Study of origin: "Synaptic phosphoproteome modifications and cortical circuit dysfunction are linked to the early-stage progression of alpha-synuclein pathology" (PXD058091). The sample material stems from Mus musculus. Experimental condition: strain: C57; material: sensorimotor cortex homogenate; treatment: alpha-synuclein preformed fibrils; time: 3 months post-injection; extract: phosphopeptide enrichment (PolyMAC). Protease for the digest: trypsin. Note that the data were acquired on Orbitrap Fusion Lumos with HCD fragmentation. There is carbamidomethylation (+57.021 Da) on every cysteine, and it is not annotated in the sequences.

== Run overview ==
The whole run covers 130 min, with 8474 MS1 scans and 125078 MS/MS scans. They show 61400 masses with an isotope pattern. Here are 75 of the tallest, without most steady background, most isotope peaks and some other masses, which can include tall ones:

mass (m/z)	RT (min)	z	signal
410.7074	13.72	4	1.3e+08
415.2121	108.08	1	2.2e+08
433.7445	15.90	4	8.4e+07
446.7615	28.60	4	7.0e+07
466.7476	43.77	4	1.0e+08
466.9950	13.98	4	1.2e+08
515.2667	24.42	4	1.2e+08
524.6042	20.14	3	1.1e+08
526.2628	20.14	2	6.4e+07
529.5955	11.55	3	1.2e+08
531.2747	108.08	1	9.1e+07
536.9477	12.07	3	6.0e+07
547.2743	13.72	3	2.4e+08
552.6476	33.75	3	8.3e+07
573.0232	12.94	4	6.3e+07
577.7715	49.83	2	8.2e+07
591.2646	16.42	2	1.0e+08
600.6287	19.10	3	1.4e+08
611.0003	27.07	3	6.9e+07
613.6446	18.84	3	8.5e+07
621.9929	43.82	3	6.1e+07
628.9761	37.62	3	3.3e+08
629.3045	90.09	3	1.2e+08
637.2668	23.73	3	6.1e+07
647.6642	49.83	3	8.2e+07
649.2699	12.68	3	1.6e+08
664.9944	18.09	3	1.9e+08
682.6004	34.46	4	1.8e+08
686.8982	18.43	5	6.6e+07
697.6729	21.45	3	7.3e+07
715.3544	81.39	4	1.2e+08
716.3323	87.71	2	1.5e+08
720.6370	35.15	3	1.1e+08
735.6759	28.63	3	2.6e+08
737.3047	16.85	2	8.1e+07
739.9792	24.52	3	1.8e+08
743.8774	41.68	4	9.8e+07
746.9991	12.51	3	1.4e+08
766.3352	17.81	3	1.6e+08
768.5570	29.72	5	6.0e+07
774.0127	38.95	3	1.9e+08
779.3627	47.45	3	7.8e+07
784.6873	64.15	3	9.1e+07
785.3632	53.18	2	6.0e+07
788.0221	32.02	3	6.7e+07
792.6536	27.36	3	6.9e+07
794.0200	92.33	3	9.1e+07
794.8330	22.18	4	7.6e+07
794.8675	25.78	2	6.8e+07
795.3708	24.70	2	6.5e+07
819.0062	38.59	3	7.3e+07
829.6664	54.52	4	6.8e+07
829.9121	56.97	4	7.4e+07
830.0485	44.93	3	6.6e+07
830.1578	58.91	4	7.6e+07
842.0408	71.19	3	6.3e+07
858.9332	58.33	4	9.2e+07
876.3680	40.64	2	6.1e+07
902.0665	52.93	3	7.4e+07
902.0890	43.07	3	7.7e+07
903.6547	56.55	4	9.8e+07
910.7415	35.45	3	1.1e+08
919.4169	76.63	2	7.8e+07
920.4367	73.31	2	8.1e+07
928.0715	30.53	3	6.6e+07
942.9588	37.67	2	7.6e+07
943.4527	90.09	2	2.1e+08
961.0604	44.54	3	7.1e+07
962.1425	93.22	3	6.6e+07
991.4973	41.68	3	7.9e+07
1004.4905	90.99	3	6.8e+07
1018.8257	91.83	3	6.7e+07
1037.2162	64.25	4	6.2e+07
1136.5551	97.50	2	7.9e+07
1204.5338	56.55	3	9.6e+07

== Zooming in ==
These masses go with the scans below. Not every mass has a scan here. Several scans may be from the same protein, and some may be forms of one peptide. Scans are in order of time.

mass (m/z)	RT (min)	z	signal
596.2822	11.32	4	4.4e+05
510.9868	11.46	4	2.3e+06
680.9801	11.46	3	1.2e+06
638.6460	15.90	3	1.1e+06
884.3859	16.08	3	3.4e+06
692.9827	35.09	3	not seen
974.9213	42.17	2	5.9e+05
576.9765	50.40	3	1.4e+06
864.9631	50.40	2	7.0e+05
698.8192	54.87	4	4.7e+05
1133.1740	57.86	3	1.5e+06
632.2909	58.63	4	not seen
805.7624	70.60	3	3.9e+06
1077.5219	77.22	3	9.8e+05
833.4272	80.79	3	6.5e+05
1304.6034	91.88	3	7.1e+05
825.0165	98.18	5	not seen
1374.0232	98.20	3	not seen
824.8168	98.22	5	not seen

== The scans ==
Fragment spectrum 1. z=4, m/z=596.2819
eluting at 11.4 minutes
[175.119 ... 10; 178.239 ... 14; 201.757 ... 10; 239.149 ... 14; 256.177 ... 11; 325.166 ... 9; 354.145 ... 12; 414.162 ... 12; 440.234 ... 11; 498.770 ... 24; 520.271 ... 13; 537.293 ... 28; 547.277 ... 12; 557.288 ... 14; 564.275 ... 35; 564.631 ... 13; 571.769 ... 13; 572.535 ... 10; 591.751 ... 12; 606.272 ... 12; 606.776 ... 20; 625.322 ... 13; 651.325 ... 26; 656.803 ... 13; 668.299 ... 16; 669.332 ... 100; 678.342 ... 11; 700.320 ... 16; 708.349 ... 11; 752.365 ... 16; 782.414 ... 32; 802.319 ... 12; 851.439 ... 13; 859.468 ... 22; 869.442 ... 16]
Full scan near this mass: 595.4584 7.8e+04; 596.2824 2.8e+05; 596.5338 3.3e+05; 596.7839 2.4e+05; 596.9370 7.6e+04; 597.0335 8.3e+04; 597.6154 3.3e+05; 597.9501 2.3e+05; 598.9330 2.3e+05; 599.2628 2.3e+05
ID: VRPNSDLSNSTGQS[Phospho]PHHKGQR
Probability: 0.90
Protein: MAP/microtubule affinity-regulating kinase 3 (Mark3, Q03141)
Peaks accounted for: 175.119 is y1; 239.149 is b2-NH3; 256.177 is b2; 414.162 is int. PNSD; 557.288 is y10-H3PO4²⁺; 606.272 is y10²⁺; 651.325 is b6-H2O; 656.803 is y11²⁺; 669.332 is b6; 700.320 is y12²⁺; 708.349 is y13-H3PO4²⁺; 782.414 is b7; 851.439 is b8-H2O; 859.468 is y7; 869.442 is b8

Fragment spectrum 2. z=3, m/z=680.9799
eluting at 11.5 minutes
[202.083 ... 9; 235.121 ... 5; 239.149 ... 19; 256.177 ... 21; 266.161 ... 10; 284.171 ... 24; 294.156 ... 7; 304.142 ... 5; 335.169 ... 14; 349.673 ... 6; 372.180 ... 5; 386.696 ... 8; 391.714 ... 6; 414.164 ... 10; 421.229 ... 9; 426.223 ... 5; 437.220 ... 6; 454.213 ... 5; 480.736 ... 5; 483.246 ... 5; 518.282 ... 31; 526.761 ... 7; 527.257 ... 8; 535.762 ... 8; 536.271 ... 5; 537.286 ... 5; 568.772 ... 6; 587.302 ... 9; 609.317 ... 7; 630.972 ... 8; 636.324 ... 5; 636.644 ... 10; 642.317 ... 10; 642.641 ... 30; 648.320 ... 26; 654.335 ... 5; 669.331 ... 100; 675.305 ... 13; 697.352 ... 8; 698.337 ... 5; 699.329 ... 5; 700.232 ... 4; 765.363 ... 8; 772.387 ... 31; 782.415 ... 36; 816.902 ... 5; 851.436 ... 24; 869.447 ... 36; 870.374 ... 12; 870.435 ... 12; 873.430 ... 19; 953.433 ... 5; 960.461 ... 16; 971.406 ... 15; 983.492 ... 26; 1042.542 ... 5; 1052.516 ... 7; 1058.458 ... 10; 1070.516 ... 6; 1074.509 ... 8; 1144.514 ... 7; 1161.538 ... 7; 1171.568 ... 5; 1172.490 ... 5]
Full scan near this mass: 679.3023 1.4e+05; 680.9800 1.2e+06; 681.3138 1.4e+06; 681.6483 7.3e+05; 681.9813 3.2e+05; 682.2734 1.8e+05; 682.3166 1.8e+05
Against scan 1, this peptide measures about 341.18 Da lighter. Shared peaks include that scan's b2, b6, b7 and b8. Moved by the same mass: that scan's y7 to 518.282 (y4 here).
ID: VRPNSDLSNSTGQS[Phospho]PHHK
Probability: 0.99
Protein: MAP/microtubule affinity-regulating kinase 3 (Mark3, Q03141)
Peaks accounted for: 202.083 is int. NS; 235.121 is int. PH; 239.149 is b2-NH3; 256.177 is b2; 266.161 is y2-H2O; 284.171 is y2; 294.156 is y5-H3PO4²⁺; 335.169 is b6²⁺; 372.180 is int. PHH; 386.696 is y7-H3PO4²⁺; 391.714 is b7²⁺; 414.164 is int. PNSD; 421.229 is y3; 426.223 is b8-H2O²⁺; 437.220 is y8-H3PO4²⁺; 480.736 is y9-H3PO4²⁺; 483.246 is b9-H2O²⁺; 518.282 is y4; 526.761 is b10-H2O²⁺; 527.257 is b10-NH3²⁺; 535.762 is b10²⁺; 587.302 is y5-H3PO4; 648.320 is prec-H3PO4³⁺; 669.331 is b6; 675.305 is prec-NH3³⁺; 772.387 is y7-H3PO4; 782.415 is b7; 851.436 is b8-H2O; 869.447 is b8; 873.430 is y8-H3PO4; 960.461 is y9-H3PO4; 971.406 is y8; 983.492 is b9; 1052.516 is b10-H2O; 1070.516 is b10; 1074.509 is y10-H3PO4; 1161.538 is y11-H3PO4; 1171.568 is b11; 1172.490 is y10

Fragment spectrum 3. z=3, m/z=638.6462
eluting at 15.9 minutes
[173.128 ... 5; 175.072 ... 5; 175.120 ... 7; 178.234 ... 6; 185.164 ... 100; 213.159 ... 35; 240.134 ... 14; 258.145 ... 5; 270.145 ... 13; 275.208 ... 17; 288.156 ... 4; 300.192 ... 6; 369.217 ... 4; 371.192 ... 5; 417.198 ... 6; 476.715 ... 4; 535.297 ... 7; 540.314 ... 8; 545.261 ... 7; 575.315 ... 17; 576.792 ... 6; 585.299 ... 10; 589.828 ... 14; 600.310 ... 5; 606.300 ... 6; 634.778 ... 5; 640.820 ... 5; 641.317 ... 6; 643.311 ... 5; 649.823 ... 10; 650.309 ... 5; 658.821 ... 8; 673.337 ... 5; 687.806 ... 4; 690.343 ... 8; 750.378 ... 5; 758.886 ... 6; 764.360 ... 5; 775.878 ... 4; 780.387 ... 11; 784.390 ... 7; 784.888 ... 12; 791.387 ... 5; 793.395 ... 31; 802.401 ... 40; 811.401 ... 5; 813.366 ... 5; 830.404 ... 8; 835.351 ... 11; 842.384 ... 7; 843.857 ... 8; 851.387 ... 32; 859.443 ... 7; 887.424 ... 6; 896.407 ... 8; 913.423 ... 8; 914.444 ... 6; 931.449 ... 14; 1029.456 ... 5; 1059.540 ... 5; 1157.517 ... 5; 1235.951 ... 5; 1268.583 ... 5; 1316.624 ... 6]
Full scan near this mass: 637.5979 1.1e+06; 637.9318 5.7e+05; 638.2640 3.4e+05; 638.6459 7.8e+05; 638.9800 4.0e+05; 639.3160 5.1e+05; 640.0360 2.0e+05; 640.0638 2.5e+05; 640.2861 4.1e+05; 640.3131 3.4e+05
ID: VISSIEQKTS[Phospho]ADGNEKK
Probability: 0.85
Runners-up: VISSIEQKT[Phospho]SADGNEKK (0.10)
The doubt is over which residue is modified.
Protein: 14-3-3 protein gamma (Ywhag, P61982)
Peaks accounted for under the best match: 175.072 is int. SS; 185.164 is a2; 213.159 is b2; 240.134 is int. EK-H2O; 258.145 is int. EK; 270.145 is int. ISS-H2O; 275.208 is y2; 288.156 is int. ISS; 300.192 is b3; 369.217 is b4-H2O; 371.192 is int. IEQ; 417.198 is int. SSIE; 575.315 is y5; 634.778 is y11-NH3²⁺; 658.821 is y12-H3PO4²⁺; 690.343 is y6; 758.886 is y14-H3PO4²⁺; 764.360 is y13²⁺; 802.401 is y15-H3PO4²⁺; 830.404 is y8-H3PO4; 842.384 is y15-H2O²⁺; 851.387 is y15²⁺; 931.449 is y9-H3PO4; 1059.540 is y10-H3PO4; 1157.517 is y10

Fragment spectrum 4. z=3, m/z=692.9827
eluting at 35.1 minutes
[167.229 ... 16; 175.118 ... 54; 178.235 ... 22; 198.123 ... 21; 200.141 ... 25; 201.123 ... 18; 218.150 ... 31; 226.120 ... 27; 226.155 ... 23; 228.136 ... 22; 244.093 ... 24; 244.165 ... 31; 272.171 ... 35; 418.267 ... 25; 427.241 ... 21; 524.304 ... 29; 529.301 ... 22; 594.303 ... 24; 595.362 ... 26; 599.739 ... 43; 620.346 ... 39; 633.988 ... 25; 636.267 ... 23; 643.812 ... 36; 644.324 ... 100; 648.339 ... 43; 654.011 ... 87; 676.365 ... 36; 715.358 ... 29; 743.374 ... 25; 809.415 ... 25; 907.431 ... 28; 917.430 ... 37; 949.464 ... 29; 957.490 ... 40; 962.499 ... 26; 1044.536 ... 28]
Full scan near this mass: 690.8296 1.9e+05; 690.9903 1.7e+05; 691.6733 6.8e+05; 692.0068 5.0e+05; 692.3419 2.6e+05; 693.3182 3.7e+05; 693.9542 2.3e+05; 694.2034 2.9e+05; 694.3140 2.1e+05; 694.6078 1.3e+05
ID: KSAELDASDSSSS[Phospho]SNLSLAK
Probability: 0.25
Runners-up: KSAELDASDSSS[Phospho]SSNLSLAK (0.25); KSAELDASDSSSSS[Phospho]NLSLAK (0.25); KSAELDASDSS[Phospho]SSSNLSLAK (0.10); something else (0.15)
The doubt is over which residue is modified.
Protein: MAP/microtubule affinity-regulating kinase 3 (Mark3, Q03141)
Peaks accounted for under the best match: 198.123 is b2-H2O; 200.141 is y2-H2O; 201.123 is y2-NH3; 218.150 is y2; 418.267 is y4; 529.301 is b5; 644.324 is b6; 715.358 is b7; 917.430 is b9

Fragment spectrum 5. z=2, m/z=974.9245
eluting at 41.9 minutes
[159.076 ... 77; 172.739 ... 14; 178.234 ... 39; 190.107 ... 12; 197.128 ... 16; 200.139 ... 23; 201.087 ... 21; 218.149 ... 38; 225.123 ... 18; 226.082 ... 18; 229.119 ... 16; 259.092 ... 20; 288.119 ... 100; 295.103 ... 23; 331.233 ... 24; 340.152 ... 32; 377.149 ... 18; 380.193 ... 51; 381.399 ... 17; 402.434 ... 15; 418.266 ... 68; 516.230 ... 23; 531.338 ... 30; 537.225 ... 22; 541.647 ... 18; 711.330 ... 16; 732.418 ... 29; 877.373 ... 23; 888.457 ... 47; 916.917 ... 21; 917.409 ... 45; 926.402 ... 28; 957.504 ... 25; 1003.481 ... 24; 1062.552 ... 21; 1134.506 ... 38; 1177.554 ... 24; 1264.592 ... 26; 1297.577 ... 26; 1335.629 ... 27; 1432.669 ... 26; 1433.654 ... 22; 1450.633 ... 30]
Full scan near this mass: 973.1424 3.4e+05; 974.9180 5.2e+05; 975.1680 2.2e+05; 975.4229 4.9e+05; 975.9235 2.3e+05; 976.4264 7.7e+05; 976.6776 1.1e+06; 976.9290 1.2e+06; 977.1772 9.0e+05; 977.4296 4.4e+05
ID: SAELDASDSS[Phospho]SSSNLSLAK
Probability: 0.25
Runners-up: SAELDASDSSSS[Phospho]SNLSLAK (0.25); SAELDASDSSS[Phospho]SSNLSLAK (0.20); SAELDASDS[Phospho]SSSSNLSLAK (0.20)
The doubt is over which residue is modified.
Protein: MAP/microtubule affinity-regulating kinase 3 (Mark3, Q03141)
Peaks accounted for under the best match: 159.076 is b2; 200.139 is y2-H2O; 218.149 is y2; 288.119 is b3; 331.233 is y3; 418.266 is y4; 516.230 is b5; 732.418 is y7; 1062.552 is y11-H3PO4; 1177.554 is y12-H3PO4; 1264.592 is y13-H3PO4; 1335.629 is y14-H3PO4

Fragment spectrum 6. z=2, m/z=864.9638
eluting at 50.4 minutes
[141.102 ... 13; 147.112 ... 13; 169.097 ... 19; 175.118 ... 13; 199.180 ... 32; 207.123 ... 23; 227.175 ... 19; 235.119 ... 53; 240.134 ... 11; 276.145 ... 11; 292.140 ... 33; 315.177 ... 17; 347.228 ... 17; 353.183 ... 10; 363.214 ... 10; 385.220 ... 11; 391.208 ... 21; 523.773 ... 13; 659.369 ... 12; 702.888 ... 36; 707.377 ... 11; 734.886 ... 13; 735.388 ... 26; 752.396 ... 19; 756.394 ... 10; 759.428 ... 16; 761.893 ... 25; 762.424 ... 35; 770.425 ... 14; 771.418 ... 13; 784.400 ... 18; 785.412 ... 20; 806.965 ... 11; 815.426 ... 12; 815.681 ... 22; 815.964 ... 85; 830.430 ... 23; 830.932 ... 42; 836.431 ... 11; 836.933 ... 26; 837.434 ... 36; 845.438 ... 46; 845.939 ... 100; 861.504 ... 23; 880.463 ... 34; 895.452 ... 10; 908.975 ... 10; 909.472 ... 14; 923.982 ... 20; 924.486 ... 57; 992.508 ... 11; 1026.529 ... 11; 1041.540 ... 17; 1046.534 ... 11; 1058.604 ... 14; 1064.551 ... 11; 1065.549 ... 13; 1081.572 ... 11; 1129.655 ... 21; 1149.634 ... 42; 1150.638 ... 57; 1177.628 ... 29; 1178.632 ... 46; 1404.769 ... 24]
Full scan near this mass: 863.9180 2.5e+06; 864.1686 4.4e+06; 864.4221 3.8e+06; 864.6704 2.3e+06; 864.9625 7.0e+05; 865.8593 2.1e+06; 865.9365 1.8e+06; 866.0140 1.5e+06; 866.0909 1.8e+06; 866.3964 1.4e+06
ID: ILSSTAS[Phospho]KVSSAGLSLK
Probability: 0.95
Protein: Alpha-internexin (Ina, P46660)
Peaks accounted for: 147.112 is y1; 199.180 is a2; 227.175 is b2; 347.228 is y3; 659.369 is y14-H3PO4²⁺; 702.888 is y15-H3PO4²⁺; 759.428 is y16-H3PO4²⁺; 762.424 is y8; 815.964 is prec-H3PO4²⁺; 861.504 is y9; 1129.655 is y12-H3PO4; 1404.769 is y15-H3PO4

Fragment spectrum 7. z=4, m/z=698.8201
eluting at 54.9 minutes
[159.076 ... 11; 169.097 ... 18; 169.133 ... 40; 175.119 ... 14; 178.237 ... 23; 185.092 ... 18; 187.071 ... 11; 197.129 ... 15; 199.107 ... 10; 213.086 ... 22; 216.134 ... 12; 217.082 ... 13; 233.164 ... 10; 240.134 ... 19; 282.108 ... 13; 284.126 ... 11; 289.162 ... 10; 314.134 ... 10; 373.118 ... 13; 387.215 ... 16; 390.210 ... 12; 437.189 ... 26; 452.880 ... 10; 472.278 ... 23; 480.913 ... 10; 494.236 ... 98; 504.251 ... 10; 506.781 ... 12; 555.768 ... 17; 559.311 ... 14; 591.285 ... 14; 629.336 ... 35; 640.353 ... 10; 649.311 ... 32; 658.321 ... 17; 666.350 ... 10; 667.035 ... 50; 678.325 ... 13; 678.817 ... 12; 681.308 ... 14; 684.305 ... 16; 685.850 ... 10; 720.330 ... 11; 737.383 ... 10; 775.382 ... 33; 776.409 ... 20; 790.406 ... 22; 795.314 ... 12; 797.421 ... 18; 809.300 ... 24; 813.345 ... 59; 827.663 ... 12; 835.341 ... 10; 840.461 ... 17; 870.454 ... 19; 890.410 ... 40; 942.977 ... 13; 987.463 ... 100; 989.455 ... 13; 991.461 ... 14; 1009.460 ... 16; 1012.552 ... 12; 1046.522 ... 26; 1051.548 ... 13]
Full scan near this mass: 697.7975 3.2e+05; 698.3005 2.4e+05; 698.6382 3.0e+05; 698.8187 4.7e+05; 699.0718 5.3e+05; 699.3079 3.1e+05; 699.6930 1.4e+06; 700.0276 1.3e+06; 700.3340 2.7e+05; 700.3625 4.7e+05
ID: GHAGNPCDPTDEGIFISKVS[Phospho]PTGAAGR selected as M+1
Probability: 0.85
Runners-up: something else (0.15)
Protein: Protein scribble homolog (Scrib, Q80U72)
Peaks accounted for: 175.119 is y1; 437.189 is b5; 506.781 is y11-H3PO4²⁺; 555.768 is y11²⁺; 629.336 is y7; 685.850 is y13²⁺; 797.421 is y9-H3PO4; 809.300 is b8; 989.455 is b19-H2O²⁺; 1012.552 is y11-H3PO4

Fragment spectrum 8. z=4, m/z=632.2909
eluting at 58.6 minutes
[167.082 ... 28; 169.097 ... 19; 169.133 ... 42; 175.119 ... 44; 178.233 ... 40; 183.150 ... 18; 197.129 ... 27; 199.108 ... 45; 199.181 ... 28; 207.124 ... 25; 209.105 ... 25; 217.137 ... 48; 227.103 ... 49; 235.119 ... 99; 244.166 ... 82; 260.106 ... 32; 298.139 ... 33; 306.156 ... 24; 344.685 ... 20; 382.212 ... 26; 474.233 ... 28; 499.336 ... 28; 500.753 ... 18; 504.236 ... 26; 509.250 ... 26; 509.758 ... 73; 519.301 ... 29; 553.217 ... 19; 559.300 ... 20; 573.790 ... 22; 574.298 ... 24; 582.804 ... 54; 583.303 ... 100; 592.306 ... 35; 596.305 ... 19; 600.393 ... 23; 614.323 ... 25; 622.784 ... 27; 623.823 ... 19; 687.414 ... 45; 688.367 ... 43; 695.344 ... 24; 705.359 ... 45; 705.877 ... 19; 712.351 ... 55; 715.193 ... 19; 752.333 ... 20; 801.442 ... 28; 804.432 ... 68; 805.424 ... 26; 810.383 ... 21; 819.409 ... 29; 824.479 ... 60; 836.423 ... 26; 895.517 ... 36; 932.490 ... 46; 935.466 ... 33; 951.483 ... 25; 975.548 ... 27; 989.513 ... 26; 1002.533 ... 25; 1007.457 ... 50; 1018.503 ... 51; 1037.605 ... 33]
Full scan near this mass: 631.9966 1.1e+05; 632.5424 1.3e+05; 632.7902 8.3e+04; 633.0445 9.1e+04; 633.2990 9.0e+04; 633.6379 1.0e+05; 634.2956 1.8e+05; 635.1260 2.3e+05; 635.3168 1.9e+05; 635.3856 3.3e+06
ID: VPHLEEVMSPVTTPT[Phospho]DEDVGHR selected as M+1
Probability: 0.90
Protein: Protein Aster-B (Gramd1b, Q80TI0)
Peaks accounted for: 169.133 is a2; 175.119 is y1; 197.129 is b2; 504.236 is y9-H3PO4²⁺; 553.217 is y9²⁺; 583.303 is y5; 705.359 is b6; 712.351 is y6; 752.333 is y13²⁺; 804.432 is b7; 935.466 is b8; 1007.457 is y9-H3PO4

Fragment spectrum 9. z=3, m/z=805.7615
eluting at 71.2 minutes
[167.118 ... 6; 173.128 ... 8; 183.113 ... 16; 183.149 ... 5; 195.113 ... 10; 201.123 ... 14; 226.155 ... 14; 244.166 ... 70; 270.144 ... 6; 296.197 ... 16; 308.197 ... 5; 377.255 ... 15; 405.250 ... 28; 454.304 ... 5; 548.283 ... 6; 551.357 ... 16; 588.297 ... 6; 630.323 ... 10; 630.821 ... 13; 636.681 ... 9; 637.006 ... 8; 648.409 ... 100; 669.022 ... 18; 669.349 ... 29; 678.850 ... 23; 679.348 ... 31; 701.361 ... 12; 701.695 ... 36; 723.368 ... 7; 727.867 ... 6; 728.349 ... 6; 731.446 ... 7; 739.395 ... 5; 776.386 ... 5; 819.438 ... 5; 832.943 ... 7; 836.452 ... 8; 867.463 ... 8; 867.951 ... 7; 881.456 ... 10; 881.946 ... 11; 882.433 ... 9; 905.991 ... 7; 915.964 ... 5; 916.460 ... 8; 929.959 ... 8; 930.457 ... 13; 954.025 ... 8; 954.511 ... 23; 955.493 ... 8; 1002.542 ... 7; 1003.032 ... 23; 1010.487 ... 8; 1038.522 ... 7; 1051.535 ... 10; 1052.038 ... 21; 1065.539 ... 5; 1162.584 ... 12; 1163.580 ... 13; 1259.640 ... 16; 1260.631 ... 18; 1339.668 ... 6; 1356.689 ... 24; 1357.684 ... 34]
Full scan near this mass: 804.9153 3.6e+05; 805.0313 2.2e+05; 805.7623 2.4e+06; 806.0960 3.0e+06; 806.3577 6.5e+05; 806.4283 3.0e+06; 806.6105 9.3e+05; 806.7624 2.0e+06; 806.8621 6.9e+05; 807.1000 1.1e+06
ID: VTIPPPSSSVAISNHVT[Phospho]PPPIPK
Probability: 0.85
Runners-up: something else (0.15)
Protein: Adaptin ear-binding coat-associated protein 1 (Necap1, Q9CR95)
Peaks accounted for: 173.128 is a2; 183.113 is b2-H2O; 201.123 is b2; 226.155 is y2-H2O; 244.166 is y2; 296.197 is b3-H2O; 308.197 is int. IPP; 405.250 is int. IPPP; 454.304 is y4; 551.357 is y5; 648.409 is y6; 701.361 is y20³⁺; 731.446 is y7-H3PO4; 954.025 is y19-H3PO4²⁺; 1002.542 is y20-H3PO4²⁺; 1051.535 is y20²⁺; 1052.038 is y20²⁺ 13C; 1065.539 is y9; 1162.584 is y10-NH3; 1163.580 is y10-NH3 13C

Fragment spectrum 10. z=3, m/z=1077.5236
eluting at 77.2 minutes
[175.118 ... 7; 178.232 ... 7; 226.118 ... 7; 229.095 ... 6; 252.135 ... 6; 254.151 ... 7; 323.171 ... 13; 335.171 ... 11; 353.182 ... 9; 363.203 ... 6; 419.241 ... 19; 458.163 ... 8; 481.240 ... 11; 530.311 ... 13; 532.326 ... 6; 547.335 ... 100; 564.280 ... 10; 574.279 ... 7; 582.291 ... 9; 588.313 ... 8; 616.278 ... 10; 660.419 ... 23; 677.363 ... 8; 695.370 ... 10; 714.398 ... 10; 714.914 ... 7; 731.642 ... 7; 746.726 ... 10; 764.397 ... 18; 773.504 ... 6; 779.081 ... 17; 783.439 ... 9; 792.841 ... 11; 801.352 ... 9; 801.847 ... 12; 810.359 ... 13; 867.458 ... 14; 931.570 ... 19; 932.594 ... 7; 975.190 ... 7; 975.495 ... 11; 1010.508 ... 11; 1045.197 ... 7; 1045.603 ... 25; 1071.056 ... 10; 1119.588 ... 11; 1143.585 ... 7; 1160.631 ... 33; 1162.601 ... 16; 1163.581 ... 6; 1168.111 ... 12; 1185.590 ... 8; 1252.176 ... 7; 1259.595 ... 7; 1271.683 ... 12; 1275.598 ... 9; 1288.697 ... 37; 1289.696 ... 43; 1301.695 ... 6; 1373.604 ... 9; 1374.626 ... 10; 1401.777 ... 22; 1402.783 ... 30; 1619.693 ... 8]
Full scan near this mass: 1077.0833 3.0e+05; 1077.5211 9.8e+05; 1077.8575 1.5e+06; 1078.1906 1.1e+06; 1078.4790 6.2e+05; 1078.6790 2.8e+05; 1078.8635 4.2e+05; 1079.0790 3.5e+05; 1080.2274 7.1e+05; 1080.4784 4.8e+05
ID: PGPTQTLS[Phospho]PNGENNNDIIQDNGTIIPFRK
Probability: 0.99
Protein: Microtubule-associated protein RP/EB family member 2 (Mapre2, Q8R001)
Peaks accounted for: 252.135 is b3; 335.171 is b4-H2O; 353.182 is b4; 458.163 is int. NNND; 481.240 is b5; 530.311 is y4-NH3; 547.335 is y4; 564.280 is b6-H2O; 582.291 is b6; 660.419 is y5; 677.363 is b7-H2O; 695.370 is b7; 764.397 is b8-H3PO4; 773.504 is y6; 931.570 is y8; 975.495 is b10-H3PO4; 1045.603 is y9; 1160.631 is y10; 1259.595 is y22-H2O²⁺; 1271.683 is y11-NH3; 1275.598 is b13-H3PO4; 1288.697 is y11; 1289.696 is y11 13C; 1401.777 is y12; 1402.783 is y12 13C

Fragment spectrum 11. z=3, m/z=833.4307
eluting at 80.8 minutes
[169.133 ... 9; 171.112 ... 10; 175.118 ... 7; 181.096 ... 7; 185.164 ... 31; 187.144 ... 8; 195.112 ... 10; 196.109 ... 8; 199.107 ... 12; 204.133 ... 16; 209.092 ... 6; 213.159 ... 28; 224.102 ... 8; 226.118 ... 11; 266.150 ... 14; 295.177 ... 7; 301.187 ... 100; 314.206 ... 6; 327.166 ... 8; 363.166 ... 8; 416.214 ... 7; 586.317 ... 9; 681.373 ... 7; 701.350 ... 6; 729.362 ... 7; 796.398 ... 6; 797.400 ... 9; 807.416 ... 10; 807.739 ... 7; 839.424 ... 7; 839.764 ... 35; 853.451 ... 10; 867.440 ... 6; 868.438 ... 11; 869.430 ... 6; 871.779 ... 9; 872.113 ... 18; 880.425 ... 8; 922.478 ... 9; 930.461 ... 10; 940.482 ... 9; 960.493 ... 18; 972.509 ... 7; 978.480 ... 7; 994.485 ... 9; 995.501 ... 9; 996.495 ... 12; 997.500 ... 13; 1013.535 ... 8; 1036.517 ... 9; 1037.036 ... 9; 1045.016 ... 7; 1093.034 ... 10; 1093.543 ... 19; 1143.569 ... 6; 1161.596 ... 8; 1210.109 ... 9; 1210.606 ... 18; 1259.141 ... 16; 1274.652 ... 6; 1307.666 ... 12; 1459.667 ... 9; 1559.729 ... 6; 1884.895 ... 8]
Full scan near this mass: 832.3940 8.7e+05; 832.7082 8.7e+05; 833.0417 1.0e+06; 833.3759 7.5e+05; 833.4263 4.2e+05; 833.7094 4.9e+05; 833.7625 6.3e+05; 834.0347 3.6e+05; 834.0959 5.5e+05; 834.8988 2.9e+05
ID: VLTPTQVMNRPSSISWDGLDPGK
Probability: 0.90
Protein: Phosphatidylethanolamine-binding protein 1 (Pebp1, P70296)
Peaks accounted for: 185.164 is a2; 204.133 is y2; 213.159 is b2; 301.187 is y3; 314.206 is b3; 327.166 is int. PTQ; 416.214 is y4; 586.317 is y6; 701.350 is y7; 853.451 is b8-NH3; 880.425 is y16²⁺; 1093.034 is y20²⁺; 1093.543 is y20²⁺ 13C; 1143.569 is y21²⁺; 1307.666 is b12-NH3

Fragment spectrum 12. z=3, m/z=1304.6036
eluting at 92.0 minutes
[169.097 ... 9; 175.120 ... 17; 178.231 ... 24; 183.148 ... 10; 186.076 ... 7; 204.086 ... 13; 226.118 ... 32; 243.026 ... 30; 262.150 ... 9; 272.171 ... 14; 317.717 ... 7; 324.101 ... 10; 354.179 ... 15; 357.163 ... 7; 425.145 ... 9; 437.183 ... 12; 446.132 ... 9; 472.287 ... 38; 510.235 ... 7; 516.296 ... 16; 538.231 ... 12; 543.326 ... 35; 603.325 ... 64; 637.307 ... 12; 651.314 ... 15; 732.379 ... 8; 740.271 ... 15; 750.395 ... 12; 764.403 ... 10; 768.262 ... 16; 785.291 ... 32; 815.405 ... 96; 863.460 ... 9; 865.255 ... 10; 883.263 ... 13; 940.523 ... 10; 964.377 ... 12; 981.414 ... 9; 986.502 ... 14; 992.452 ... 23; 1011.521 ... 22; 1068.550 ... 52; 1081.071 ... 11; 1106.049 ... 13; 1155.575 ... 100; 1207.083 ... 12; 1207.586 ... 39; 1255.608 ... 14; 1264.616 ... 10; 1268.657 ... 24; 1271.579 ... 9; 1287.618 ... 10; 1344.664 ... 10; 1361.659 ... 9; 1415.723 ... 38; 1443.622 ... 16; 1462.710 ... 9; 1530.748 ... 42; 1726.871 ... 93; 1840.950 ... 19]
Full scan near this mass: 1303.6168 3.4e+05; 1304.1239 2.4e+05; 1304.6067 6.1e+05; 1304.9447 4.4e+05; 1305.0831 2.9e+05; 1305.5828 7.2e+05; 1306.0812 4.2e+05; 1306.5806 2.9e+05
ID: VLTCYLLPQQPLPSLEDAGQQSS[Phospho]PSESCSDAPLSR selected as M+1
Probability: 0.35
Runners-up: VLTCYLLPQQPLPSLEDAGQQS[Phospho]SPSESCSDAPLSR selected as M+1 (0.15); VLTCYLLPQQPLPSLEDAGQQSSPS[Phospho]ESCSDAPLSR selected as M+1 (0.05); something else (0.45)
The doubt is over which residue is modified.
Protein: Protein scribble homolog (Scrib, Q80U72), if the peptide is right
Peaks accounted for under the best match: 175.120 is y1; 262.150 is y2; 272.171 is y5²⁺; 472.287 is y4; 543.326 is y5; 637.307 is b5; 732.379 is b6-H2O; 750.395 is b6; 863.460 is b7; 992.452 is y9

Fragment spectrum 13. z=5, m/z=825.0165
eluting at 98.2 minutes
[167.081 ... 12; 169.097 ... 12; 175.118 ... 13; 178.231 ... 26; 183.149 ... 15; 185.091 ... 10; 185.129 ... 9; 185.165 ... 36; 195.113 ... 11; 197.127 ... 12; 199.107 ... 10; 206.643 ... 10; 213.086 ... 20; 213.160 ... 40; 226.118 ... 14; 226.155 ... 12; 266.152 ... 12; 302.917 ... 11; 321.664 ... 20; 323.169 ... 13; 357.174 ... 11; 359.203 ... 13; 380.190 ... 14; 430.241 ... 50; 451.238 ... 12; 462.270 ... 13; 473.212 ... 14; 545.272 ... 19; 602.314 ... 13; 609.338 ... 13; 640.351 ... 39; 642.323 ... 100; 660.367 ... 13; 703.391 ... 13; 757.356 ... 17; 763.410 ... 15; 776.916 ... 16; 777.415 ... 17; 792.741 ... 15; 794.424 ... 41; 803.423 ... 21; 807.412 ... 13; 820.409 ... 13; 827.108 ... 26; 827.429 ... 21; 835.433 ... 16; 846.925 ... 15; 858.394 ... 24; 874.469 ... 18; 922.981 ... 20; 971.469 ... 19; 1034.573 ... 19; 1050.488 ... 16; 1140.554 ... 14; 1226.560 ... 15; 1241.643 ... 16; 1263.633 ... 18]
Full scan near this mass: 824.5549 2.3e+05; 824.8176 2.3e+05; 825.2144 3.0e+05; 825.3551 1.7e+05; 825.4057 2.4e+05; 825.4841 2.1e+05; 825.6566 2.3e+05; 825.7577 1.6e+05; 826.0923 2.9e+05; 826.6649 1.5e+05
ID: VLT[Phospho]PTQVMNRPSSISWDGLDPGKLYTLVLTDPDAPSR selected as M+1
Probability: 0.25
Runners-up: VLTPTQVMNRPSSISWDGLDPGKLYT[Phospho]LVLTDPDAPSR selected as M+1 (0.15); VLTPT[Phospho]QVMNRPSSISWDGLDPGKLYTLVLTDPDAPSR selected as M+1 (0.10); VLTPTQVMNRPSSISWDGLDPGKLY[Phospho]TLVLTDPDAPSR selected as M+1 (0.10); something else (0.40)
The doubt is over which residue is modified.
Protein: Phosphatidylethanolamine-binding protein 1 (Pebp1, P70296), if the peptide is right
Peaks accounted for under the best match: 175.118 is y1; 185.165 is a2; 213.160 is b2; 321.664 is y6²⁺; 359.203 is y3; 430.241 is y4; 462.270 is int. GKLY; 473.212 is b4-H2O; 545.272 is y5; 642.323 is y6; 660.367 is int. PGKLYT; 757.356 is y7; 858.394 is y8; 971.469 is y9

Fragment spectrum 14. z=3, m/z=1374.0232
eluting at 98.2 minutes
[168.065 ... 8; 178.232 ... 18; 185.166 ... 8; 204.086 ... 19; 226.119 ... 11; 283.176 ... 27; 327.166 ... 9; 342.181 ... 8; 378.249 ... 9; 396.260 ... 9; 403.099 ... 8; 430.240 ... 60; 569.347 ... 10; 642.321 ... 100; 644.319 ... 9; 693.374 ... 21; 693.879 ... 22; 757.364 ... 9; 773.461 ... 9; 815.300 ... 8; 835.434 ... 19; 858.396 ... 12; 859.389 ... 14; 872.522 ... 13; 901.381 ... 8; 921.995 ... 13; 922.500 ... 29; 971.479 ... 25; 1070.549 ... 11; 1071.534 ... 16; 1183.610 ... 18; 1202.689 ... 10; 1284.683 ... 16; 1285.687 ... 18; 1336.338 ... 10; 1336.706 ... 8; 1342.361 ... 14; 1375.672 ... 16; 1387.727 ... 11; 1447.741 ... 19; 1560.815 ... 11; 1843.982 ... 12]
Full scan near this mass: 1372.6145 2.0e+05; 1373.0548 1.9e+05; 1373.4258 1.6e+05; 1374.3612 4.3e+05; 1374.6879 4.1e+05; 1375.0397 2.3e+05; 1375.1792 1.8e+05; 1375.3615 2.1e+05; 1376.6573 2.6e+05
ID: VLT[Phospho]PTQVMNRPSSISWDGLDPGKLYTLVLTDPDAPSR
Probability: 0.40
Runners-up: VLTPT[Phospho]QVMNRPSSISWDGLDPGKLYTLVLTDPDAPSR (0.15); VLTPTQVMNRPS[Phospho]SISWDGLDPGKLYTLVLTDPDAPSR (0.10); VLTPTQVMNRPSSIS[Phospho]WDGLDPGKLYTLVLTDPDAPSR (0.10); something else (0.25)
The doubt is over which residue is modified.
Protein: Phosphatidylethanolamine-binding protein 1 (Pebp1, P70296), if the peptide is right
Peaks accounted for under the best match: 185.166 is a2; 283.176 is int. PGK; 327.166 is int. PTQ; 342.181 is y3-NH3; 396.260 is int. PGKL; 430.240 is y4; 642.321 is y6; 858.396 is y8; 921.995 is y17²⁺; 971.479 is y9; 1070.549 is y10; 1284.683 is y12; 1285.687 is y12 13C; 1447.741 is y13; 1560.815 is y14

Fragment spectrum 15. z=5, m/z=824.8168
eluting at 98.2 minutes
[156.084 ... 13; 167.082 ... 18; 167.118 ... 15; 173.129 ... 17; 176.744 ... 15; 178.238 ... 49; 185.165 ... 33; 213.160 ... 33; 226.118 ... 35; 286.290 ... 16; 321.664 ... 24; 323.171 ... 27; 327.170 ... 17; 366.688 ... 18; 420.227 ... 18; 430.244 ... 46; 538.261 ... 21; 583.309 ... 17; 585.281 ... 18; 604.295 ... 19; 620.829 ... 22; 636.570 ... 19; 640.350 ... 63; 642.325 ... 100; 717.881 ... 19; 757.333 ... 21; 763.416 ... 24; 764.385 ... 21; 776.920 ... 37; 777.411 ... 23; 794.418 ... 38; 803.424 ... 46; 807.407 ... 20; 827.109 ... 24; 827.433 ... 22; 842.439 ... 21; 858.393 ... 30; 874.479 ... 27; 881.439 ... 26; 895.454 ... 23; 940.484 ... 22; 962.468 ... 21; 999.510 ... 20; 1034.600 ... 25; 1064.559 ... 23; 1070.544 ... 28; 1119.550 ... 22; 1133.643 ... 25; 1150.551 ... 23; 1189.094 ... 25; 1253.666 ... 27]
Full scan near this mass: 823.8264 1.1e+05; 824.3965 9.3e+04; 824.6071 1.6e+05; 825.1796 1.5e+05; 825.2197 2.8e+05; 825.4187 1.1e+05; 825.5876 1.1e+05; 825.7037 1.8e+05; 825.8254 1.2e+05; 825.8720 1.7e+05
ID: VLT[Phospho]PTQVMNRPSSISWDGLDPGKLYTLVLTDPDAPSR
Probability: 0.20
Runners-up: VLTPTQVMNRPSSISWDGLDPGKLY[Phospho]TLVLTDPDAPSR (0.10); VLTPT[Phospho]QVMNRPSSISWDGLDPGKLYTLVLTDPDAPSR (0.05); VLTPTQVMNRPSSIS[Phospho]WDGLDPGKLYTLVLTDPDAPSR (0.05); something else (0.60)
The doubt is over which residue is modified.
Protein: Phosphatidylethanolamine-binding protein 1 (Pebp1, P70296), if the peptide is right
Peaks accounted for under the best match: 185.165 is a2; 213.160 is b2; 321.664 is y6²⁺; 430.244 is y4; 583.309 is y11-H2O²⁺; 642.325 is y6; 757.333 is y7; 858.393 is y8; 1064.559 is y20²⁺; 1070.544 is y10

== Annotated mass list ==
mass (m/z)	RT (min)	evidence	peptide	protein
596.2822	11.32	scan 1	VRPNSDLSNSTGQS[Phospho]PHHKGQR	Mark3
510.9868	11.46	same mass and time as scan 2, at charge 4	VRPNSDLSNSTGQS[Phospho]PHHK	Mark3
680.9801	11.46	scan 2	VRPNSDLSNSTGQS[Phospho]PHHK	Mark3
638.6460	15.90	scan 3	VISSIEQKTS[Phospho]ADGNEKK (site uncertain)	Ywhag
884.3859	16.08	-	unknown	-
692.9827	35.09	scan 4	KSAELDASDSSSS[Phospho]SNLSLAK (site uncertain)	Mark3
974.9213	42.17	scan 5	SAELDASDSS[Phospho]SSSNLSLAK (site uncertain)	Mark3
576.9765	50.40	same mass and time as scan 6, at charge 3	ILSSTAS[Phospho]KVSSAGLSLK	Ina
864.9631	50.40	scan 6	ILSSTAS[Phospho]KVSSAGLSLK	Ina
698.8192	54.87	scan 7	GHAGNPCDPTDEGIFISKVS[Phospho]PTGAAGR selected as M+1	Scrib
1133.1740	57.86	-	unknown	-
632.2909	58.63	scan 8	VPHLEEVMSPVTTPT[Phospho]DEDVGHR selected as M+1	Gramd1b
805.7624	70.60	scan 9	VTIPPPSSSVAISNHVT[Phospho]PPPIPK	Necap1
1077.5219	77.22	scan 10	PGPTQTLS[Phospho]PNGENNNDIIQDNGTIIPFRK	Mapre2
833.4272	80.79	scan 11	VLTPTQVMNRPSSISWDGLDPGK	Pebp1
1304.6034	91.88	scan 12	VLTCYLLPQQPLPSLEDAGQQSS[Phospho]PSESCSDAPLSR selected as M+1 (only a guess)	Scrib, if the peptide is right
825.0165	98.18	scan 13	VLT[Phospho]PTQVMNRPSSISWDGLDPGKLYTLVLTDPDAPSR selected as M+1 (only a guess)	Pebp1, if the peptide is right
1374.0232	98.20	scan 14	VLT[Phospho]PTQVMNRPSSISWDGLDPGKLYTLVLTDPDAPSR (only a guess)	Pebp1, if the peptide is right
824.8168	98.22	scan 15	VLT[Phospho]PTQVMNRPSSISWDGLDPGKLYTLVLTDPDAPSR (only a guess)	Pebp1, if the peptide is right

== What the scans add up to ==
- Scans 1, 2, 4 and 5: 4 peptides of MAP/microtubule affinity-regulating kinase 3 (Mark3, Q03141). These scans cover residues 367-407 of its 753 residues.